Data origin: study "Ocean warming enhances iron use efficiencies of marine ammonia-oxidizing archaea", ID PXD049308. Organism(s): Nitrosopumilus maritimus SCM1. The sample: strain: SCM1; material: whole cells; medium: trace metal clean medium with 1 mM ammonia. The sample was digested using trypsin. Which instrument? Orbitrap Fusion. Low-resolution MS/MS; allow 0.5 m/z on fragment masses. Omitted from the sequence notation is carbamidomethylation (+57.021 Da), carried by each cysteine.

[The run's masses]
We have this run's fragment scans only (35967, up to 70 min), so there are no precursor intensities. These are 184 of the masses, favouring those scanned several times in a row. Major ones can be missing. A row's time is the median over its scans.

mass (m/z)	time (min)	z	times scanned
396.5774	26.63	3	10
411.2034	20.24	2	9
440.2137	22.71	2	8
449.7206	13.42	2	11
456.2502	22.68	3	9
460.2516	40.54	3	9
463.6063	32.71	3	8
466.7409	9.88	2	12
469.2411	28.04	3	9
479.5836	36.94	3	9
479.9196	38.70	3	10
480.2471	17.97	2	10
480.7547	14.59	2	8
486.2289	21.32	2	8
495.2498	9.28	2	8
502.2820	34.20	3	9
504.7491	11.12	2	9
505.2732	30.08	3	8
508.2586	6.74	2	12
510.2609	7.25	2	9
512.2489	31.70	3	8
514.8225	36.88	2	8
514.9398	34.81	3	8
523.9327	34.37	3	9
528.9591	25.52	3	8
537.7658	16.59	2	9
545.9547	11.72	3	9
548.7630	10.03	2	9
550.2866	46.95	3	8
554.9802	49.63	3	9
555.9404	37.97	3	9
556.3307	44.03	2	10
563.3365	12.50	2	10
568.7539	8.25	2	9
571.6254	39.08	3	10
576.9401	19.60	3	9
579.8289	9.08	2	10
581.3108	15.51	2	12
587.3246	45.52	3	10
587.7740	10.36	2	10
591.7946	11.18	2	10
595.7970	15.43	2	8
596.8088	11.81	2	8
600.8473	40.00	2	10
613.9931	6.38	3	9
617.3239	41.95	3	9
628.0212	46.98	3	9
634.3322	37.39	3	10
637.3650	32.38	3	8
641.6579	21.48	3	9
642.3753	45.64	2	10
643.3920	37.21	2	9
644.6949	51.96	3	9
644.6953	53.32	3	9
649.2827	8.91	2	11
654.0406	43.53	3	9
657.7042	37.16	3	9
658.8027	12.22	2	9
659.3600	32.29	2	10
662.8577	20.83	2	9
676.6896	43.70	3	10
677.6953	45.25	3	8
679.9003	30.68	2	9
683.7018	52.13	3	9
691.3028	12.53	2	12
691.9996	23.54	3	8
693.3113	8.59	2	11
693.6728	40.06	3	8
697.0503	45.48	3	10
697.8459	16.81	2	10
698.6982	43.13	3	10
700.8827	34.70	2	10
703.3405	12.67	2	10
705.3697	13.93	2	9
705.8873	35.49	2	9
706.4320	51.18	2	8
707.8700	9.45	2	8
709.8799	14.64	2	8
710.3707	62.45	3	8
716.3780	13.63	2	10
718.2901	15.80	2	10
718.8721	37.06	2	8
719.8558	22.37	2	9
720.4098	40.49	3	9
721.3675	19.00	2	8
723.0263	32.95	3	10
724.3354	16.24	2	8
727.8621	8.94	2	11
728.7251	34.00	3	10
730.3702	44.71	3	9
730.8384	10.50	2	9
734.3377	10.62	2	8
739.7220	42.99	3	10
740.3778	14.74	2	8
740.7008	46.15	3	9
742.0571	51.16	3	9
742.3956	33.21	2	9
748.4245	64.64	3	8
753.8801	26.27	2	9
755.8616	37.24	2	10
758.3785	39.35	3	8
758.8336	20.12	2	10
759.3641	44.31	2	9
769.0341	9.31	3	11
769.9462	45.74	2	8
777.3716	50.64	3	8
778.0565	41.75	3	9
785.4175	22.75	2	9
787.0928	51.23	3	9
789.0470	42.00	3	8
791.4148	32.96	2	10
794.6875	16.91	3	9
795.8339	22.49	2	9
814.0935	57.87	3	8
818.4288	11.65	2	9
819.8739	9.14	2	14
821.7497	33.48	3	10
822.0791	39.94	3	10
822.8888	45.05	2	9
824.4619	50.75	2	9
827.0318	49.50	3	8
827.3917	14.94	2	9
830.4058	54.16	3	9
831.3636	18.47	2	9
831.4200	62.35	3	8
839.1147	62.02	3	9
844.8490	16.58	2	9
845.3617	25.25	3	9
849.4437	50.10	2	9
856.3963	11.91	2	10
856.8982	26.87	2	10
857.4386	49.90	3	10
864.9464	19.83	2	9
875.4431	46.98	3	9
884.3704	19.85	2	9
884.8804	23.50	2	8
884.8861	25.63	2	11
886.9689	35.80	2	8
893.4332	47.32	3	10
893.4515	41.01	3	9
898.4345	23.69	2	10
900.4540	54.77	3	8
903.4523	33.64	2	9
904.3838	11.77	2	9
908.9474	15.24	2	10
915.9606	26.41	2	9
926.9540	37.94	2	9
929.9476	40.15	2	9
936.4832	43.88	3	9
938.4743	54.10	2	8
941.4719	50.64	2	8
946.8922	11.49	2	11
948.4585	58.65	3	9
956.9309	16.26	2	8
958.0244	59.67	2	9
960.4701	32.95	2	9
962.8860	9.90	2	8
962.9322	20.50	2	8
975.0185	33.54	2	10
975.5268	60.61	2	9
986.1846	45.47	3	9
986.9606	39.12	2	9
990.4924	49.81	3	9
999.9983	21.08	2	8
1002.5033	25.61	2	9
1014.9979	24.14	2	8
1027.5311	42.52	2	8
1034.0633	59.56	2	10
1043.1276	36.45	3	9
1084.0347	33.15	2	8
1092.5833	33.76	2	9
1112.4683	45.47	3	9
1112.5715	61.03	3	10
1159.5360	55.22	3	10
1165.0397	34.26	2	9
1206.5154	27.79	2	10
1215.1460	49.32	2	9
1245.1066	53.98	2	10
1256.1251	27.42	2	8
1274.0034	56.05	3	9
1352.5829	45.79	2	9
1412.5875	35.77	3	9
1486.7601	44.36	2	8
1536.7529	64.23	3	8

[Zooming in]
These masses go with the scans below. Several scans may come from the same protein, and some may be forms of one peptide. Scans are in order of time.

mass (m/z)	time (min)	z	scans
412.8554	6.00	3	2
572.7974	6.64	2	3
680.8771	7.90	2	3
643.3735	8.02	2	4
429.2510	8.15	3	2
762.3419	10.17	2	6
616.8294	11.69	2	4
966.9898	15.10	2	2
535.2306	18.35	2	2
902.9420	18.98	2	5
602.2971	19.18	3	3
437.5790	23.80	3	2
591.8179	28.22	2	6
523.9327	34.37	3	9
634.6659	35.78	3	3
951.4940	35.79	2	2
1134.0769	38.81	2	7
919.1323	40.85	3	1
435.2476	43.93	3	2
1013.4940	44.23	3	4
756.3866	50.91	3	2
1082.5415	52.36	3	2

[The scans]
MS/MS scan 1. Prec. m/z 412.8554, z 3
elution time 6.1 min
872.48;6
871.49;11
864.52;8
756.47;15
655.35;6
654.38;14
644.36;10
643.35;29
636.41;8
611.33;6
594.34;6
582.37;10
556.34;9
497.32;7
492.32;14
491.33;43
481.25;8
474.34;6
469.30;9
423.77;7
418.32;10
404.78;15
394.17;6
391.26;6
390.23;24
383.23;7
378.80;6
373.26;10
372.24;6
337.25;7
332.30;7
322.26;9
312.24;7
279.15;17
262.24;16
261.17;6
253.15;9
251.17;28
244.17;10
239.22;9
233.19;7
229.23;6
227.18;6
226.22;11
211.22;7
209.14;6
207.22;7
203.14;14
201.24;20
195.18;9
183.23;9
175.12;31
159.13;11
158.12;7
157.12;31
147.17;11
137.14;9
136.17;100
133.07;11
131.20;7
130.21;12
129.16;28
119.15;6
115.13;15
Best match: SDYDLSSHANK
Probability: 99%
What each peak is:
129.16,y1-H2O+
136.17,imm(Y)
147.17,y1+
175.12,a2+
203.14,b2+
244.17,y2-NH3+
253.15,y7+++
261.17,y2+
322.26,y6++
378.80,y7++
469.30,y4+
481.25,b4+
556.34,y5+
594.34,b5+
643.35,y6+
644.36,y6+ 13C
756.47,y7+
871.49,y8+
872.48,y8+ 13C

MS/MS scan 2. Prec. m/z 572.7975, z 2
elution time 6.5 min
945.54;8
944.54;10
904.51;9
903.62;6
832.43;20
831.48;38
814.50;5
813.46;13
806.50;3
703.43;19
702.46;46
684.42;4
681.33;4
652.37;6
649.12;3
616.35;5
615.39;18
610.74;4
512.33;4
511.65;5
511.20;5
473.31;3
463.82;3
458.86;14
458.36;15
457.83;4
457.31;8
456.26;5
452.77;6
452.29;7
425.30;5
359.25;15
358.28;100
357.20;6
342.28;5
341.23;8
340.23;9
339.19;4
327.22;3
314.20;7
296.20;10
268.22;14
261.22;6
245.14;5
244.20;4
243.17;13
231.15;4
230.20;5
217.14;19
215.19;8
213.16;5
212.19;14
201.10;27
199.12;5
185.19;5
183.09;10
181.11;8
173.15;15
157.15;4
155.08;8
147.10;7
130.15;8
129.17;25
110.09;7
Best match: EAIESGTVPNK
Probability: 99%
What each peak is:
129.17,y1-H2O+
147.10,y1+
173.15,a2+
183.09,b2-H2O+
201.10,b2+
243.17,y2-H2O+
261.22,y2+
296.20,b3-H2O+
314.20,b3+
340.23,y3-H2O+
358.28,y3+
359.25,y3+ 13C
425.30,b4-H2O+
457.31,y4+
615.39,y6+
616.35,y6+ 13C
684.42,y7-H2O+
702.46,y7+
703.43,y7+ 13C
813.46,y8-H2O+
831.48,y8+
832.43,y8+ 13C
944.54,y9+

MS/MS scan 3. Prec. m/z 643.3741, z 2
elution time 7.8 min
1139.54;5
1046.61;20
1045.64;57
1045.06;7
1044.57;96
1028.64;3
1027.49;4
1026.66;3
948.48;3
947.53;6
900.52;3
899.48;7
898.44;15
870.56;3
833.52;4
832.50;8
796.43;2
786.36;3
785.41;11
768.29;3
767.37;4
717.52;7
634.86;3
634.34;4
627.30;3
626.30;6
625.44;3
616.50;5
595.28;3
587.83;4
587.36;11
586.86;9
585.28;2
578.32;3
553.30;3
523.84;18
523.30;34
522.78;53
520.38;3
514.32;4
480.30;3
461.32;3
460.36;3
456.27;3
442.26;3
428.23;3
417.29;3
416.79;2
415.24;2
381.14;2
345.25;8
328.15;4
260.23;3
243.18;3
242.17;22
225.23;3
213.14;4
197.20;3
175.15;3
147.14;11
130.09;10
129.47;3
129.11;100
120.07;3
Best match: IKPDDKESLIK
Probability: 99%
What each peak is:
129.11,y1-H2O+
147.14,y1+
225.23,b2-NH3+
242.17,b2+
260.23,y2+
416.79,y7++
442.26,y4-H2O+
460.36,y4+
522.78,y9++
586.86,y10++
634.34,precursor-H2O++
717.52,y6+
832.50,y7+
833.52,y7+ 13C
947.53,y8+
948.48,y8+ 13C
1027.49,y9-NH3+
1028.64,y9-NH3+ 13C
1044.57,y9+
1139.54,b10+

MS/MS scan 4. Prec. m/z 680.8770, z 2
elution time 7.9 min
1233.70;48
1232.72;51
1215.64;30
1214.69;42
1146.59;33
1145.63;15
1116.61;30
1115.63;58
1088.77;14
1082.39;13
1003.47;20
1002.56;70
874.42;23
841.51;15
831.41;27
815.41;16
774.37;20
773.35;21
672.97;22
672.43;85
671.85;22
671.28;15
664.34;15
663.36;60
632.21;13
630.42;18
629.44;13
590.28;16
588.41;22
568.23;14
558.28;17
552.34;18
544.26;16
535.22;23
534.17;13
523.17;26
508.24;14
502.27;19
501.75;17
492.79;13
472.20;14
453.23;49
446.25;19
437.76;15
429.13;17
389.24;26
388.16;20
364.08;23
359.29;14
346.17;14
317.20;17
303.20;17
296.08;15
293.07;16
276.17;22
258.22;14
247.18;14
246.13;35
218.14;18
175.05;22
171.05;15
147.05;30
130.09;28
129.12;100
Best match: KSGGSIQDTQIVK
Probability: 99%
What each peak is:
129.12,y1-H2O+
147.05,y1+
246.13,y2+
359.29,y3+
389.24,a5+
588.41,y5+
671.85,precursor-H2O++
773.35,b8+
831.41,y7+
874.42,b9+
1002.56,b10+
1003.47,b10+ 13C
1088.77,y10+
1115.63,b11+
1116.61,b11+ 13C
1145.63,y11+
1214.69,b12+
1215.64,b12+ 13C
1232.72,y12+
1233.70,y12+ 13C

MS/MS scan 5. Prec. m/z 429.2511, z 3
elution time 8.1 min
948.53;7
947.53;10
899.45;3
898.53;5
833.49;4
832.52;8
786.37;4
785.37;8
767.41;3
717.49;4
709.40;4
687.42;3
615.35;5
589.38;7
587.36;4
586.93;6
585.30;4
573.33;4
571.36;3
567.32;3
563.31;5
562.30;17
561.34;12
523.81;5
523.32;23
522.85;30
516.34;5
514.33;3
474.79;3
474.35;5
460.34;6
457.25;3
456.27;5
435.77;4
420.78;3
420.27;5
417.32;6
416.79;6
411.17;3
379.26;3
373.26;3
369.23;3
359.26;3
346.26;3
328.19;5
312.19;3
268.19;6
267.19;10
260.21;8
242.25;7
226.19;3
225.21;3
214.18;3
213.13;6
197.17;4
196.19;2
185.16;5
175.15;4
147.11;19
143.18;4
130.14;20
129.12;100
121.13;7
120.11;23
Same neutral mass as scan 3, at another charge and at about the same time. Shared peaks include that scan's y2+, y4+, y6+, y7+, y7++, y8+, y9++ and y10++.
Best match: IKPDDKESLIK
Probability: 99%
What each peak is:
129.12,y1-H2O+
147.11,y1+
225.21,b2-NH3+
260.21,y2+
359.26,y6++
373.26,y3+
416.79,y7++
460.34,y4+
474.35,y8++
522.85,y9++
561.34,b10-H2O++
586.93,y10++
589.38,y5+
717.49,y6+
832.52,y7+
833.49,y7+ 13C
947.53,y8+
948.53,y8+ 13C

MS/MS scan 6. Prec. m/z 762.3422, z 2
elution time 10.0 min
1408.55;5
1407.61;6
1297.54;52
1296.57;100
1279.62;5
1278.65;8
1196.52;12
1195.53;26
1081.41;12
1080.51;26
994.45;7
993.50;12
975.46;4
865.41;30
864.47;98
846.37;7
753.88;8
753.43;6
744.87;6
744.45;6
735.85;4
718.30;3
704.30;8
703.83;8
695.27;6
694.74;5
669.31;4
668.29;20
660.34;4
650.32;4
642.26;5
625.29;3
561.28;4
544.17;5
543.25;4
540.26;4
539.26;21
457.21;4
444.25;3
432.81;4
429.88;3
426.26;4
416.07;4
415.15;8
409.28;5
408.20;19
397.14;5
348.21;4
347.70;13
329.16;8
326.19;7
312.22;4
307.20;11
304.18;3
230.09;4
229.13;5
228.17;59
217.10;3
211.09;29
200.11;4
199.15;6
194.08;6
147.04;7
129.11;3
Best match: VQTDSEPVEMTCK
Probability: 99%
What each peak is:
129.11,y1-H2O+
147.04,y1+
211.09,b2-NH3+
228.17,b2+
307.20,y2+
312.22,b3-NH3+
329.16,b3+
408.20,y3+
409.28,y3+ 13C
426.26,b4-H2O+
432.81,y7++
444.25,b4+
539.26,y4+
540.26,y4+ 13C
642.26,b6-H2O+
650.32,y5-H2O+
660.34,b6+
668.29,y5+
669.31,y5+ 13C
753.43,precursor-H2O++
846.37,y7-H2O+
864.47,y7+
865.41,y7+ 13C
975.46,y8-H2O+
993.50,y8+
994.45,y8+ 13C
1080.51,y9+
1081.41,y9+ 13C
1195.53,y10+
1196.52,y10+ 13C
1278.65,y11-H2O+
1296.57,y11+
1297.54,y11+ 13C
1407.61,y12-NH3+
1408.55,y12-NH3+ 13C

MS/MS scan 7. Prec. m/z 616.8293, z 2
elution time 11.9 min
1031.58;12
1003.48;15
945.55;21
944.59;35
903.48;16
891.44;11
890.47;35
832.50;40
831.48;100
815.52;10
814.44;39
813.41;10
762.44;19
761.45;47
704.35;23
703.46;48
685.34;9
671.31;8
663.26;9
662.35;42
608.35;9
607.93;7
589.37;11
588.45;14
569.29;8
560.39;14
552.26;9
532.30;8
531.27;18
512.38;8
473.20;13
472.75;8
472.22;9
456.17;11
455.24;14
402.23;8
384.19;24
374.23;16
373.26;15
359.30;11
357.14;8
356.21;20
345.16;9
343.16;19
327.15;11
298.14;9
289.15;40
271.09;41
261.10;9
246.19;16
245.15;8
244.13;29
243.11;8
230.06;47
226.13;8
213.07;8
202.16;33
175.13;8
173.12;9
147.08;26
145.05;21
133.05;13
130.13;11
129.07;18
Against scan 4, this peptide measures about 128.10 Da lighter. Recurring here: that scan's y1+, y2+, y3+, y5+ and y7+.
Best match: SGGSIQDTQIVK
Probability: 98%
What each peak is:
129.07,y1-H2O+
145.05,b2+
147.08,y1+
202.16,b3+
246.19,y2+
261.10,a4+
271.09,b4-H2O+
289.15,b4+
359.30,y3+
374.23,a5+
384.19,b5-H2O+
402.23,b5+
472.75,y8++
588.45,y5+
607.93,precursor-H2O++
703.46,y6+
704.35,y6+ 13C
814.44,y7-NH3+
815.52,y7-NH3+ 13C
831.48,y7+
832.50,y7+ 13C
944.59,y8+
945.55,y8+ 13C
1031.58,y9+

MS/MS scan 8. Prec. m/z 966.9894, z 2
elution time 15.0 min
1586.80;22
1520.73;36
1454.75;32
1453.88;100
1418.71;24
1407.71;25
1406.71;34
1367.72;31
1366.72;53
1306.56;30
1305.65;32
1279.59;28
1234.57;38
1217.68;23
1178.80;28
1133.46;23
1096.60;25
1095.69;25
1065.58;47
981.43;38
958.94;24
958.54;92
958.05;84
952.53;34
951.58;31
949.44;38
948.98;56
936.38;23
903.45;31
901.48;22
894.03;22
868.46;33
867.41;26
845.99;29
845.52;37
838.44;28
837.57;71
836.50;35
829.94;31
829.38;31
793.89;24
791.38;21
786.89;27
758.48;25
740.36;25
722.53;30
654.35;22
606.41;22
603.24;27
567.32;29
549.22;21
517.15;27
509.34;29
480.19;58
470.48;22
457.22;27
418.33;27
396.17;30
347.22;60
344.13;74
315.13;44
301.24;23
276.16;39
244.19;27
Best match: KDVHSSTIIDGYQAAAEK
Probability: 99%
What each peak is:
244.19,b2+
276.16,y2+
315.13,a3+
347.22,y3+
418.33,y4+
480.19,b4+
549.22,b5-H2O+
567.32,b5+
654.35,b6+
758.48,b14++
786.89,y15-H2O++
793.89,b15++
837.57,y8+
838.44,y8+ 13C
845.52,y16++
868.46,b8+
894.03,b17++ or y17-H2O++
952.53,y9+
958.05,precursor-H2O++
981.43,b9+
1065.58,y10+
1096.60,b10+
1178.80,y11+
1279.59,y12+
1366.72,y13+
1367.72,y13+ 13C
1453.88,y14+
1454.75,y14+ 13C
1586.80,b15+

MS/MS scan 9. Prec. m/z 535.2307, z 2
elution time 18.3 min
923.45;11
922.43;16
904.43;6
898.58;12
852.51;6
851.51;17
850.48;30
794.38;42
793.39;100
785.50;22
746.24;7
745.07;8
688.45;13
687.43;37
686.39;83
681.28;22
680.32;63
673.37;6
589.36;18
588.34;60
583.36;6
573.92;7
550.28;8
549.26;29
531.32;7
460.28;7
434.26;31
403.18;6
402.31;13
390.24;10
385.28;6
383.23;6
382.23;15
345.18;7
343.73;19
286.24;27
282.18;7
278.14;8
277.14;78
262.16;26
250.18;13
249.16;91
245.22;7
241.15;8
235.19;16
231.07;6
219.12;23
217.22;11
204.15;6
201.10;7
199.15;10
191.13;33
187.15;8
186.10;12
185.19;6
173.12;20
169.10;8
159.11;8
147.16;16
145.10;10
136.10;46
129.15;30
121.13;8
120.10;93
Best match: FEIMDGDDK
Probability: 99%
What each peak is:
129.15,y1-H2O+
147.16,y1+
245.22,y2-NH3+
249.16,a2+
262.16,y2+
277.14,b2+
390.24,b3+
434.26,y4+
531.32,y5-H2O+
549.26,y5+
550.28,y5+ 13C
680.32,y6+
681.28,y6+ 13C
793.39,y7+
794.38,y7+ 13C
904.43,y8-H2O+
922.43,y8+

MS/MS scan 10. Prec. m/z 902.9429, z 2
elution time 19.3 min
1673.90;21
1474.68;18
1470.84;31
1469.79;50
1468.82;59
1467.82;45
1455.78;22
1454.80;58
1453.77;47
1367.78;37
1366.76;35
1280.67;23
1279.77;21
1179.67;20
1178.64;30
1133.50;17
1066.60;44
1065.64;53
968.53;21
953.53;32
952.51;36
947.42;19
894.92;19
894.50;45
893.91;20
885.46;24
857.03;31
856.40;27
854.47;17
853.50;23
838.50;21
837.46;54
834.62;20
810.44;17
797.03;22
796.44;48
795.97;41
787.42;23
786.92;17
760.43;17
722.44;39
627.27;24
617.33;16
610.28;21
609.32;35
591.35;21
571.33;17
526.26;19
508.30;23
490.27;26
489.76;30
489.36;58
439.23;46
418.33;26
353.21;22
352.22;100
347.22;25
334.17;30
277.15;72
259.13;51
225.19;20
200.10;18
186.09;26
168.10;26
Relative to scan 8, the neutral mass is about 128.09 Da lighter. Shared peaks include scan 8's y4+, y8+, y9+, y10+, y11+, y12+, y13+ and y14+. Shifted by that mass: that scan's b4+ to 352.22 (b3+ here), b5+ to 439.23 (b4+ here), b6+ to 526.26 (b5+ here), b9+ to 853.50 (b8+ here), b10+ to 968.53 (b9+ here).
Best match: DVHSSTIIDGYQAAAEK
Probability: 99%
What each peak is:
334.17,b3-H2O+
347.22,y3+
352.22,b3+
353.21,b3+ 13C
418.33,y4+
439.23,b4+
489.36,y5+
508.30,b5-H2O+
526.26,b5+
609.32,b6-H2O+
617.33,y6+
627.27,b6+
722.44,b7-H2O+
786.92,y15-H2O++
795.97,y15++
837.46,y8+
838.50,y8+ 13C
853.50,b8+
893.91,precursor-H2O++
952.51,y9+
968.53,b9+
1065.64,y10+
1066.60,y10+ 13C
1178.64,y11+
1179.67,y11+ 13C
1279.77,y12+
1366.76,y13+
1367.78,y13+ 13C
1453.77,y14+

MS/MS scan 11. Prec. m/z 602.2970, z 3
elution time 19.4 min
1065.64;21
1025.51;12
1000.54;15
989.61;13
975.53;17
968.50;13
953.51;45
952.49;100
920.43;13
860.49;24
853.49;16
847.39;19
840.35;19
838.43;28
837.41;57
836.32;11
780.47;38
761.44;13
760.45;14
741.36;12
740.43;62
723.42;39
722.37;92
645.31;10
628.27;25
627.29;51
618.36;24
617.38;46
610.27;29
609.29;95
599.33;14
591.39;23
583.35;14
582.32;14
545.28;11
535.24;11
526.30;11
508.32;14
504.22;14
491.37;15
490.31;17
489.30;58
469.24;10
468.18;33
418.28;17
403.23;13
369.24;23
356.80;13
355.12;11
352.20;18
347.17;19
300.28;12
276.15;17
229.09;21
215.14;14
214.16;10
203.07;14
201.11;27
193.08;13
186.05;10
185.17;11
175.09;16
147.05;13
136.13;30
The same neutral mass as scan 10, in a different charge state and at about the same time. Shared peaks include that scan's b9+, y3+, y4+, y5+, y6+, y8+, y9+ and y10+.
Best match: DVHSSTIIDGYQAAAEK
Probability: 99%
What each peak is:
136.13,imm(Y)
147.05,y1+
215.14,b2+
276.15,y2+
347.17,y3+
352.20,b3+
418.28,y4+
489.30,y5+
490.31,y5+ 13C
526.30,b5+
599.33,y6-H2O+ or a6+
609.29,b6-H2O+
610.27,b6-H2O+ 13C
617.38,y6+
618.36,y6+ 13C
627.29,b6+
628.27,b6+ 13C
722.37,b7-H2O+
723.42,b7-H2O+ 13C
740.43,b7+
741.36,b7+ 13C
780.47,y7+
837.41,y8+
838.43,y8+ 13C
853.49,b8+
952.49,y9+
953.51,y9+ 13C
968.50,b9+
1025.51,b10+
1065.64,y10+

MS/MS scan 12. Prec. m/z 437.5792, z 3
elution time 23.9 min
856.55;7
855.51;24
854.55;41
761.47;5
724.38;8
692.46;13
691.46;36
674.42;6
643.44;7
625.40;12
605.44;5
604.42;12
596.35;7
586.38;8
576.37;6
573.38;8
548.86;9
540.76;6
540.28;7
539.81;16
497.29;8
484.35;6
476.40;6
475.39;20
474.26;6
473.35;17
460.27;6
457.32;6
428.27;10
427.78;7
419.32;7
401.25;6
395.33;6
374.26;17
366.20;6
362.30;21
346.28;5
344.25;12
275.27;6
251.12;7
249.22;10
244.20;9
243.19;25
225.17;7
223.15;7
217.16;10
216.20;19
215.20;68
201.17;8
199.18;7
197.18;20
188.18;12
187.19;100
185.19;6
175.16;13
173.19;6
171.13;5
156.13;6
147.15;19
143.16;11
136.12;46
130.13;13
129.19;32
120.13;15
Best match: TLEIYSELSKK
Probability: 99%
What each peak is:
129.19,y1-H2O+
136.12,imm(Y)
147.15,y1+
187.19,a2+
197.18,b2-H2O+
215.20,b2+
275.27,y2+
344.25,b3+
346.28,y6++
362.30,y3+
427.78,y7++
475.39,y4+
476.40,y4+ 13C
484.35,y8++
539.81,y9-H2O++
548.86,y9++
586.38,y5-H2O+
604.42,y5+
674.42,y6-NH3+
691.46,y6+
692.46,y6+ 13C
854.55,y7+
855.51,y7+ 13C

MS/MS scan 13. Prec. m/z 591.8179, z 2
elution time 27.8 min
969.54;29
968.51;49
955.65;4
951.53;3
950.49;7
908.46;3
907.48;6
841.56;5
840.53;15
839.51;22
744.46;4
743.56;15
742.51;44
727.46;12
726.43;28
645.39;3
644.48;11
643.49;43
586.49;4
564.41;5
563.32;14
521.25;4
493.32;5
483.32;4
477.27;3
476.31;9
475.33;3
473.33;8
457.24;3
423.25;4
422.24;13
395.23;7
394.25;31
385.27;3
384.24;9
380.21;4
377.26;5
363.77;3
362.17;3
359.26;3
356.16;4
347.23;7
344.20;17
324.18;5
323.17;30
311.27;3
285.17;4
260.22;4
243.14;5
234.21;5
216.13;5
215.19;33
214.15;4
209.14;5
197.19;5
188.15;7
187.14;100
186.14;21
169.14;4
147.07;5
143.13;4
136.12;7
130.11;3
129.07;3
Against scan 12, this peptide measures about 128.09 Da lighter. Shared peaks include that scan's b2+, b3+ and y1+. Moved by the same mass: that scan's y3+ to 234.21 (y2+ here), y4+ to 347.23 (y3+ here), y5+ to 476.31 (y4+ here), y6+ to 563.32 (y5+ here), y7+ to 726.43 (y6+ here).
Best match: TLEIYSELSK
Probability: 99%
What each peak is:
129.07,y1-H2O+
130.11,y1-NH3+
136.12,imm(Y)
147.07,y1+
187.14,a2+
197.19,b2-H2O+
215.19,b2+
234.21,y2+
344.20,b3+
347.23,y3+
363.77,y6++
457.24,b4+
476.31,y4+
477.27,y4+ 13C
563.32,y5+
564.41,y5+ 13C
726.43,y6+
727.46,y6+ 13C
839.51,y7+
840.53,y7+ 13C
950.49,y8-H2O+
968.51,y8+
969.54,y8+ 13C

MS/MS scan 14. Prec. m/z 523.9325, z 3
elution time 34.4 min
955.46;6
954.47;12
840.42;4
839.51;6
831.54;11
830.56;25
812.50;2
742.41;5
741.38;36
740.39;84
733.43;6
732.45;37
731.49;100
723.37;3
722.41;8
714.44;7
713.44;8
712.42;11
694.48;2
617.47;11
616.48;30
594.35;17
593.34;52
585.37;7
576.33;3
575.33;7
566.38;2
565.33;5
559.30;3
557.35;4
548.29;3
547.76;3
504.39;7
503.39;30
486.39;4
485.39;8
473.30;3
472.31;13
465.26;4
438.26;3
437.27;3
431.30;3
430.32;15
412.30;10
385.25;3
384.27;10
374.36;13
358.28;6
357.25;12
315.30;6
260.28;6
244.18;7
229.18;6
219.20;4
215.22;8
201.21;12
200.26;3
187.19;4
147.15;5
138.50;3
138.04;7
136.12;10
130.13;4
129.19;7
Best match: KGEDYFVDLENIK
Probability: 99%
What each peak is:
129.19,y1-H2O+
136.12,imm(Y)
147.15,y1+
260.28,y2+
315.30,b3+
357.25,y6-H2O++ or y3-NH3+
374.36,y3+
412.30,b4-H2O+
430.32,b4+
431.30,b4+ 13C
485.39,y4-H2O+
503.39,y4+
504.39,y4+ 13C
575.33,b5-H2O+
593.34,b5+
594.35,b5+ 13C
616.48,y5+
617.47,y5+ 13C
712.42,b12++ or y12-H2O++
722.41,b6-H2O+
731.49,y6+
732.45,y6+ 13C
740.39,b6+
741.38,b6+ 13C
812.50,y7-H2O+
830.56,y7+
831.54,y7+ 13C
839.51,b7+
954.47,b8+
955.46,b8+ 13C

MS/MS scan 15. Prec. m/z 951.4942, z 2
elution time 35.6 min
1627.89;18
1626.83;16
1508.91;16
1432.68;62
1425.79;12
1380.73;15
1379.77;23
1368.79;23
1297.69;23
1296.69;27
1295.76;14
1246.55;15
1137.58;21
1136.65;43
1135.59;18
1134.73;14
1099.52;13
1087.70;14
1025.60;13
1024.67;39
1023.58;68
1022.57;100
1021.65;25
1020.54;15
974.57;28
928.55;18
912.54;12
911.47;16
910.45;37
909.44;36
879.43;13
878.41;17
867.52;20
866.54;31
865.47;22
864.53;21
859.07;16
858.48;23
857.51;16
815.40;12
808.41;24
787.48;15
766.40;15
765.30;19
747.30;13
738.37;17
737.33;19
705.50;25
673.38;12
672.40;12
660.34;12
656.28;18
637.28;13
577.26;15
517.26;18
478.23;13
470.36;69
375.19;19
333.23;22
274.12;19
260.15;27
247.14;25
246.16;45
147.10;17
Best match: SVFEASGHLGNFADPIIK
Probability: 99%
What each peak is:
147.10,y1+
260.15,y2+
470.36,y4+
660.34,b7-H2O+
787.48,a8+
815.40,b8+
858.48,y16++
910.45,b9-H2O+
911.47,b9-H2O+ 13C
928.55,b9+
974.57,y9+
1087.70,y10+
1099.52,b11+
1246.55,b12+
1368.79,y13+
1432.68,b14+

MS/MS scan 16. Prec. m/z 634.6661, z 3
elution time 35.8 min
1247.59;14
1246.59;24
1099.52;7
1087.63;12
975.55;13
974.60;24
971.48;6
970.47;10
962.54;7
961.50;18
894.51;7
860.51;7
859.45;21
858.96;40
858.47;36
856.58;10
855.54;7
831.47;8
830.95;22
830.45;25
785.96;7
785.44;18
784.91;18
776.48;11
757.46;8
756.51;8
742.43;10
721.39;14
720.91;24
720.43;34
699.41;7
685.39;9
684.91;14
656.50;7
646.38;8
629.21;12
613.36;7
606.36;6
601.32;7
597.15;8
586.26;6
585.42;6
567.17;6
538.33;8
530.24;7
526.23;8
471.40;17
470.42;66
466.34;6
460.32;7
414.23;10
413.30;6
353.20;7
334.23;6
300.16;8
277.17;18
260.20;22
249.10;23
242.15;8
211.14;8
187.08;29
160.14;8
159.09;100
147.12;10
Same neutral mass as scan 15, in a different charge state and at about the same time. Shared peaks include scan 15's b11+, b12+, y1+, y2+, y4+, y9+, y10+ and y16++.
Best match: SVFEASGHLGNFADPIIK
Probability: 99%
What each peak is:
147.12,y1+
159.09,a2+
187.08,b2+
242.15,y2-H2O+
260.20,y2+
334.23,b3+
470.42,y4+
471.40,y4+ 13C
585.42,y5+
656.50,y6+
684.91,y13++
720.43,y14++
756.51,b15-H2O++
784.91,y15++
858.47,y16++
974.60,y9+
975.55,y9+ 13C
1087.63,y10+
1099.52,b11+
1246.59,b12+
1247.59,b12+ 13C

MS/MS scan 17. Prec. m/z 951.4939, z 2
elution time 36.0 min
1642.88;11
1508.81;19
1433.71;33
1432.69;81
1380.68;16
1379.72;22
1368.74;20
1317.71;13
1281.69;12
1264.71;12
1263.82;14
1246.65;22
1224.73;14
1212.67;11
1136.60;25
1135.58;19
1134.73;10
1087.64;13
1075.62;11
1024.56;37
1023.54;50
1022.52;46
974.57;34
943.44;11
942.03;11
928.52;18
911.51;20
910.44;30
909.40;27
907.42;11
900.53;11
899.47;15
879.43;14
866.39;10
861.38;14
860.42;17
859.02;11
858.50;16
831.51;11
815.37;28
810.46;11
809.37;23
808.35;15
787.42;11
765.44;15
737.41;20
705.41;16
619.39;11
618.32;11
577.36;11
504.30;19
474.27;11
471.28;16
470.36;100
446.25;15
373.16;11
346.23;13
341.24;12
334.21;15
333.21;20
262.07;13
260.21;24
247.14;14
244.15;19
The same precursor as scan 15 and at about the same time. Recurring here: scan 15's b12+, b14+, y2+, y4+, y9+, y10+, y13+ and y16++.
Best match: SVFEASGHLGNFADPIIK
Probability: 99%
What each peak is:
260.21,y2+
334.21,b3+
373.16,y3+
470.36,y4+
471.28,y4+ 13C
765.44,b15++
787.42,a8+
815.37,b8+
858.50,y16++
910.44,b9-H2O+
911.51,b9-H2O+ 13C
928.52,b9+
974.57,y9+
1087.64,y10+
1224.73,y11+
1246.65,b12+
1281.69,y12+
1317.71,b13+
1368.74,y13+
1432.69,b14+
1433.71,b14+ 13C
1642.88,b16+

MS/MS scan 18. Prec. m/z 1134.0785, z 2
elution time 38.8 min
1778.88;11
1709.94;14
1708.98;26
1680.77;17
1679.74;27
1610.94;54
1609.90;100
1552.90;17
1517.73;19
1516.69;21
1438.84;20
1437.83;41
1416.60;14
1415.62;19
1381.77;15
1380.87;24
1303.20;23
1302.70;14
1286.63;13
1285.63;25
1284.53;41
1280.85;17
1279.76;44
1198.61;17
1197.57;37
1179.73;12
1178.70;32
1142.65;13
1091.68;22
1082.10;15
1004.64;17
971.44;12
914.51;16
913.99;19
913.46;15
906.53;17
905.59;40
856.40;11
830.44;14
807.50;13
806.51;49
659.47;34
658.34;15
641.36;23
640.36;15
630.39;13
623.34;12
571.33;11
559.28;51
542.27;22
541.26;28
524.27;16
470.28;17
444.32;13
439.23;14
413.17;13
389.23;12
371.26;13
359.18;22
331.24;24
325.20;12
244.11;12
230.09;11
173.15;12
Best match: TVDNEVGDGTTSSVVFGGTLLAK
Probability: 99%
What each peak is:
173.15,a2+
331.24,y3+
413.17,b4-NH3+
444.32,y4+
541.26,b5-H2O+
559.28,b5+
630.39,a6+
640.36,b6-H2O+
641.36,b6-NH3+
658.34,b6+
659.47,y7+
806.51,y8+
807.50,y8+ 13C
830.44,b8+
905.59,y9+
906.53,y9+ 13C
971.44,b10-NH3+
1004.64,y10+
1091.68,y11+
1178.70,y12+
1179.73,y12+ 13C
1279.76,y13+
1280.85,y13+ 13C
1380.87,y14+
1381.77,y14+ 13C
1437.83,y15+
1438.84,y15+ 13C
1552.90,y16+
1609.90,y17+
1610.94,y17+ 13C
1708.98,y18+
1709.94,y18+ 13C

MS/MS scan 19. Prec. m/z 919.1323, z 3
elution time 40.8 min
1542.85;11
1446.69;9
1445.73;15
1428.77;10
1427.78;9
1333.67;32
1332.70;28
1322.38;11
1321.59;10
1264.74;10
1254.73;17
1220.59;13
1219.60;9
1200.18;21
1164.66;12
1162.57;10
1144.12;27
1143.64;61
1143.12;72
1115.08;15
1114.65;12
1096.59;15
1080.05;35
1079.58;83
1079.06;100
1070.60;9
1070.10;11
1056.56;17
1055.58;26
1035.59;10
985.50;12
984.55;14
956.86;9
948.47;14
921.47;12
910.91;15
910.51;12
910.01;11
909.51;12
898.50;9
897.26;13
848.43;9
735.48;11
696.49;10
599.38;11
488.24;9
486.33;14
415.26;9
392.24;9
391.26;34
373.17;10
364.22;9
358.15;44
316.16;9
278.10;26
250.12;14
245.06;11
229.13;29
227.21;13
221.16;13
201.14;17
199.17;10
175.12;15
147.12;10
Best match: LDEIGAPFAVTVDHQTLEDDTVTIR
Probability: 99%
What each peak is:
175.12,y1+
201.14,a2+
229.13,b2+
358.15,b3+
488.24,y4+
599.38,b6+
696.49,b7+
921.47,y16++
948.47,y8+
956.86,y17++
1079.06,y19++
1096.59,b11-H2O+
1114.65,b11+ or y20++
1143.12,y21++
1162.57,y10+
1321.59,y24++
1427.78,y12+
1428.77,y12+ 13C
1542.85,y13+

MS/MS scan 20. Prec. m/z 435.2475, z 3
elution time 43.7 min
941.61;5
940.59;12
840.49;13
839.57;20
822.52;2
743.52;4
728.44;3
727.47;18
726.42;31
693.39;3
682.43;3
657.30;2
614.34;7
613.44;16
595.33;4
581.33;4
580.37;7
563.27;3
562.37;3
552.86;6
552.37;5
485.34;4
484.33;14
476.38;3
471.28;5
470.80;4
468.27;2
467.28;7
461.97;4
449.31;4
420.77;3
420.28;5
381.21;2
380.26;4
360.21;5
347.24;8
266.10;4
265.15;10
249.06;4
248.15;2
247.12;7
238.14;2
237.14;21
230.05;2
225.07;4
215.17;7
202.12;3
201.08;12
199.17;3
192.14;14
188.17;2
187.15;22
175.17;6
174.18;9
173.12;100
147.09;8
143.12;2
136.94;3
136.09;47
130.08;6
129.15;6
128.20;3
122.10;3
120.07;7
Best match: SLYTILEHSLK
Probability: 99%
What each peak is:
129.15,y1-H2O+
136.09,imm(Y)
147.09,y1+
173.12,a2+
201.08,b2+
237.14,y6-H2O+++ or y6-NH3+++
347.24,y3+
420.28,y7++
467.28,y4-NH3+
468.27,y4-NH3+ 13C
484.33,y4+
485.34,y4+ 13C
552.37,y9++
613.44,y5+
614.34,y5+ 13C
726.42,y6+
727.47,y6+ 13C
839.57,y7+
840.49,y7+ 13C
940.59,y8+
941.61,y8+ 13C

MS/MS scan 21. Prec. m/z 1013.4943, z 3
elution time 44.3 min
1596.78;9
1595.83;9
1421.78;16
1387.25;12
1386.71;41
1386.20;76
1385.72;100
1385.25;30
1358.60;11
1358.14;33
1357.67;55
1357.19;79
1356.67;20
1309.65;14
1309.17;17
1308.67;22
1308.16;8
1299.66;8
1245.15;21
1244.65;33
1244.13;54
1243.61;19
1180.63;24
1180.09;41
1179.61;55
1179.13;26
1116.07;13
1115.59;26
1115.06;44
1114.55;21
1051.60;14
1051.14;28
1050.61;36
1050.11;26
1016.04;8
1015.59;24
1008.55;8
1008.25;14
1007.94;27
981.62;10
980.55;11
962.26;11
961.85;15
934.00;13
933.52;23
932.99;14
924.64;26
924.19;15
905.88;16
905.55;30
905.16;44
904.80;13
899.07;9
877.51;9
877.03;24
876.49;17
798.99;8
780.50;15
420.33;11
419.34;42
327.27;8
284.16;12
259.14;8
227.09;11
Best match: VGIGPEEEEAYLRPETCQSIFVDFPR
Probability: 99%
What each peak is:
327.27,b4+
419.34,y3+
420.33,y3+ 13C
780.50,y6+
876.49,y14++ or y7-NH3+
905.16,y22+++
924.19,y15-H2O++ or y23+++
932.99,y15++
961.85,y24+++
980.55,y8+
1050.11,y17++
1114.55,y18++
1179.13,y19++
1243.61,y20++
1308.16,y21++
1356.67,y22++
1385.25,y23++
1595.83,y13+
1596.78,y13+ 13C

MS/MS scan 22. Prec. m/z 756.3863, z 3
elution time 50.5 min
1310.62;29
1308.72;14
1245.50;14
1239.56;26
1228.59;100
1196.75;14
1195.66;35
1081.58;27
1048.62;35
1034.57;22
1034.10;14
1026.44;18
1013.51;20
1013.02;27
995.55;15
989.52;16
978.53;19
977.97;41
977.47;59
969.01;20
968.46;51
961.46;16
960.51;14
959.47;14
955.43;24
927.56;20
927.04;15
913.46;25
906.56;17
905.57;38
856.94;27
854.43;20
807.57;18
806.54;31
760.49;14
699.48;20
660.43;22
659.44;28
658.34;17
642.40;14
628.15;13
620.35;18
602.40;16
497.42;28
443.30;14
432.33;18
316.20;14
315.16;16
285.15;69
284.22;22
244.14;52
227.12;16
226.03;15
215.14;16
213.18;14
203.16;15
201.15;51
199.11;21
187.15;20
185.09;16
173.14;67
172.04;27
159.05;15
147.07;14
The same neutral mass as scan 18, in a different charge state, but 12 min later. Shared peaks include scan 18's b6+, y7+, y8+ and y9+.
Best match: TVDNEVGDGTTSSVVFGGTLLAK
Probability: 90%
What each peak is:
147.07,y1+
173.14,a2+
201.15,b2+
602.40,y6+
642.40,y7-NH3+
658.34,b6+
659.44,y7+
806.54,y8+
807.57,y8+ 13C
905.57,y9+
906.56,y9+ 13C
969.01,b20++
1034.10,y21++
1245.50,b13-H2O+

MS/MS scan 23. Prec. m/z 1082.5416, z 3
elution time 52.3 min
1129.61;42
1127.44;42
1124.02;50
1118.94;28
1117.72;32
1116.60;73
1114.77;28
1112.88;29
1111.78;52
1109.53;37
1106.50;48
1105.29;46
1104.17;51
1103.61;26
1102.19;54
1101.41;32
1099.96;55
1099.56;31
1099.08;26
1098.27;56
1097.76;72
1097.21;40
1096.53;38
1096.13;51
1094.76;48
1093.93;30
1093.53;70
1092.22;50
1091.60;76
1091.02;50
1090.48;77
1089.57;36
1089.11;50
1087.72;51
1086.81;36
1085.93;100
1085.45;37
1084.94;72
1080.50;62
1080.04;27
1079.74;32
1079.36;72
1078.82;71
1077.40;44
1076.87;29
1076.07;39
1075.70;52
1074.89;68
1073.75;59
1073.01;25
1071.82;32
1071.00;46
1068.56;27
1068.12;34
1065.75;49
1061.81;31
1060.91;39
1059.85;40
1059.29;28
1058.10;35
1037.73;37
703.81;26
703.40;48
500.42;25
Best match: TIAELTQIEIPESADLEEFDNAISQNNIK
Probability: 60%
Also possible: something unlisted - 40%
What each peak is:
500.42,b9++ or a5+
703.40,y6+
1065.75,b19++
1116.60,y10+
1117.72,y10+ 13C
1124.02,y20++

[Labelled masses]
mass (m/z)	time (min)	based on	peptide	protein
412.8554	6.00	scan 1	SDYDLSSHANK	glycine--tRNA ligase (A9A554)
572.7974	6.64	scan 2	EAIESGTVPNK	glycine--tRNA ligase (A9A554)
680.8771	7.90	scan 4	KSGGSIQDTQIVK	Thermosome (A9A5Z5)
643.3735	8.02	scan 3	IKPDDKESLIK	Thermosome (A9A5Z5)
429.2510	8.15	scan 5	IKPDDKESLIK	Thermosome (A9A5Z5)
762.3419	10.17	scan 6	VQTDSEPVEMTCK	glycine--tRNA ligase (A9A554)
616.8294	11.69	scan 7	SGGSIQDTQIVK	Thermosome (A9A5Z5)
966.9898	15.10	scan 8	KDVHSSTIIDGYQAAAEK	Thermosome (A9A5Z5)
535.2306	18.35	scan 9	FEIMDGDDK	glycine--tRNA ligase (A9A554)
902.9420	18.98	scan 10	DVHSSTIIDGYQAAAEK	Thermosome (A9A5Z5)
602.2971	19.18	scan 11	DVHSSTIIDGYQAAAEK	Thermosome (A9A5Z5)
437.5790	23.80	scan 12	TLEIYSELSKK	Thermosome (A9A5Z5)
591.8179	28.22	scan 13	TLEIYSELSK	Thermosome (A9A5Z5)
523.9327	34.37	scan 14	KGEDYFVDLENIK	Thermosome (A9A5Z5)
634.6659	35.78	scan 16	SVFEASGHLGNFADPIIK	glycine--tRNA ligase (A9A554)
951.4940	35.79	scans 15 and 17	SVFEASGHLGNFADPIIK	glycine--tRNA ligase (A9A554)
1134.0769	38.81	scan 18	TVDNEVGDGTTSSVVFGGTLLAK	Thermosome (A9A5Z5)
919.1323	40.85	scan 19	LDEIGAPFAVTVDHQTLEDDTVTIR	glycine--tRNA ligase (A9A554)
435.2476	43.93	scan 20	SLYTILEHSLK	glycine--tRNA ligase (A9A554)
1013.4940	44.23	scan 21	VGIGPEEEEAYLRPETCQSIFVDFPR	glycine--tRNA ligase (A9A554)
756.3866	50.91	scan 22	TVDNEVGDGTTSSVVFGGTLLAK	Thermosome (A9A5Z5)
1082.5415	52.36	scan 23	TIAELTQIEIPESADLEEFDNAISQNNIK (uncertain)	glycine--tRNA ligase (A9A554), if the peptide is right

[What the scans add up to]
- Scans 1, 2, 6, 9, 15, 16, 17, 19, 20 and 21: 8 peptides of glycine--tRNA ligase (Nmar_0063, A9A554). These scans cover residues 70-87, 148-173, 239-262, 323-333, 338-346, 361-371 and 435-459 of its 485 residues. Scan 23 may belong here too.
- Scans 3, 4, 5, 7, 8, 10, 11, 12, 13, 14, 18 and 22: 9 peptides of Thermosome (Nmar_1577, A9A5Z5). These scans cover residues 91-113, 120-159, 192-204 and 208-220 of its 540 residues.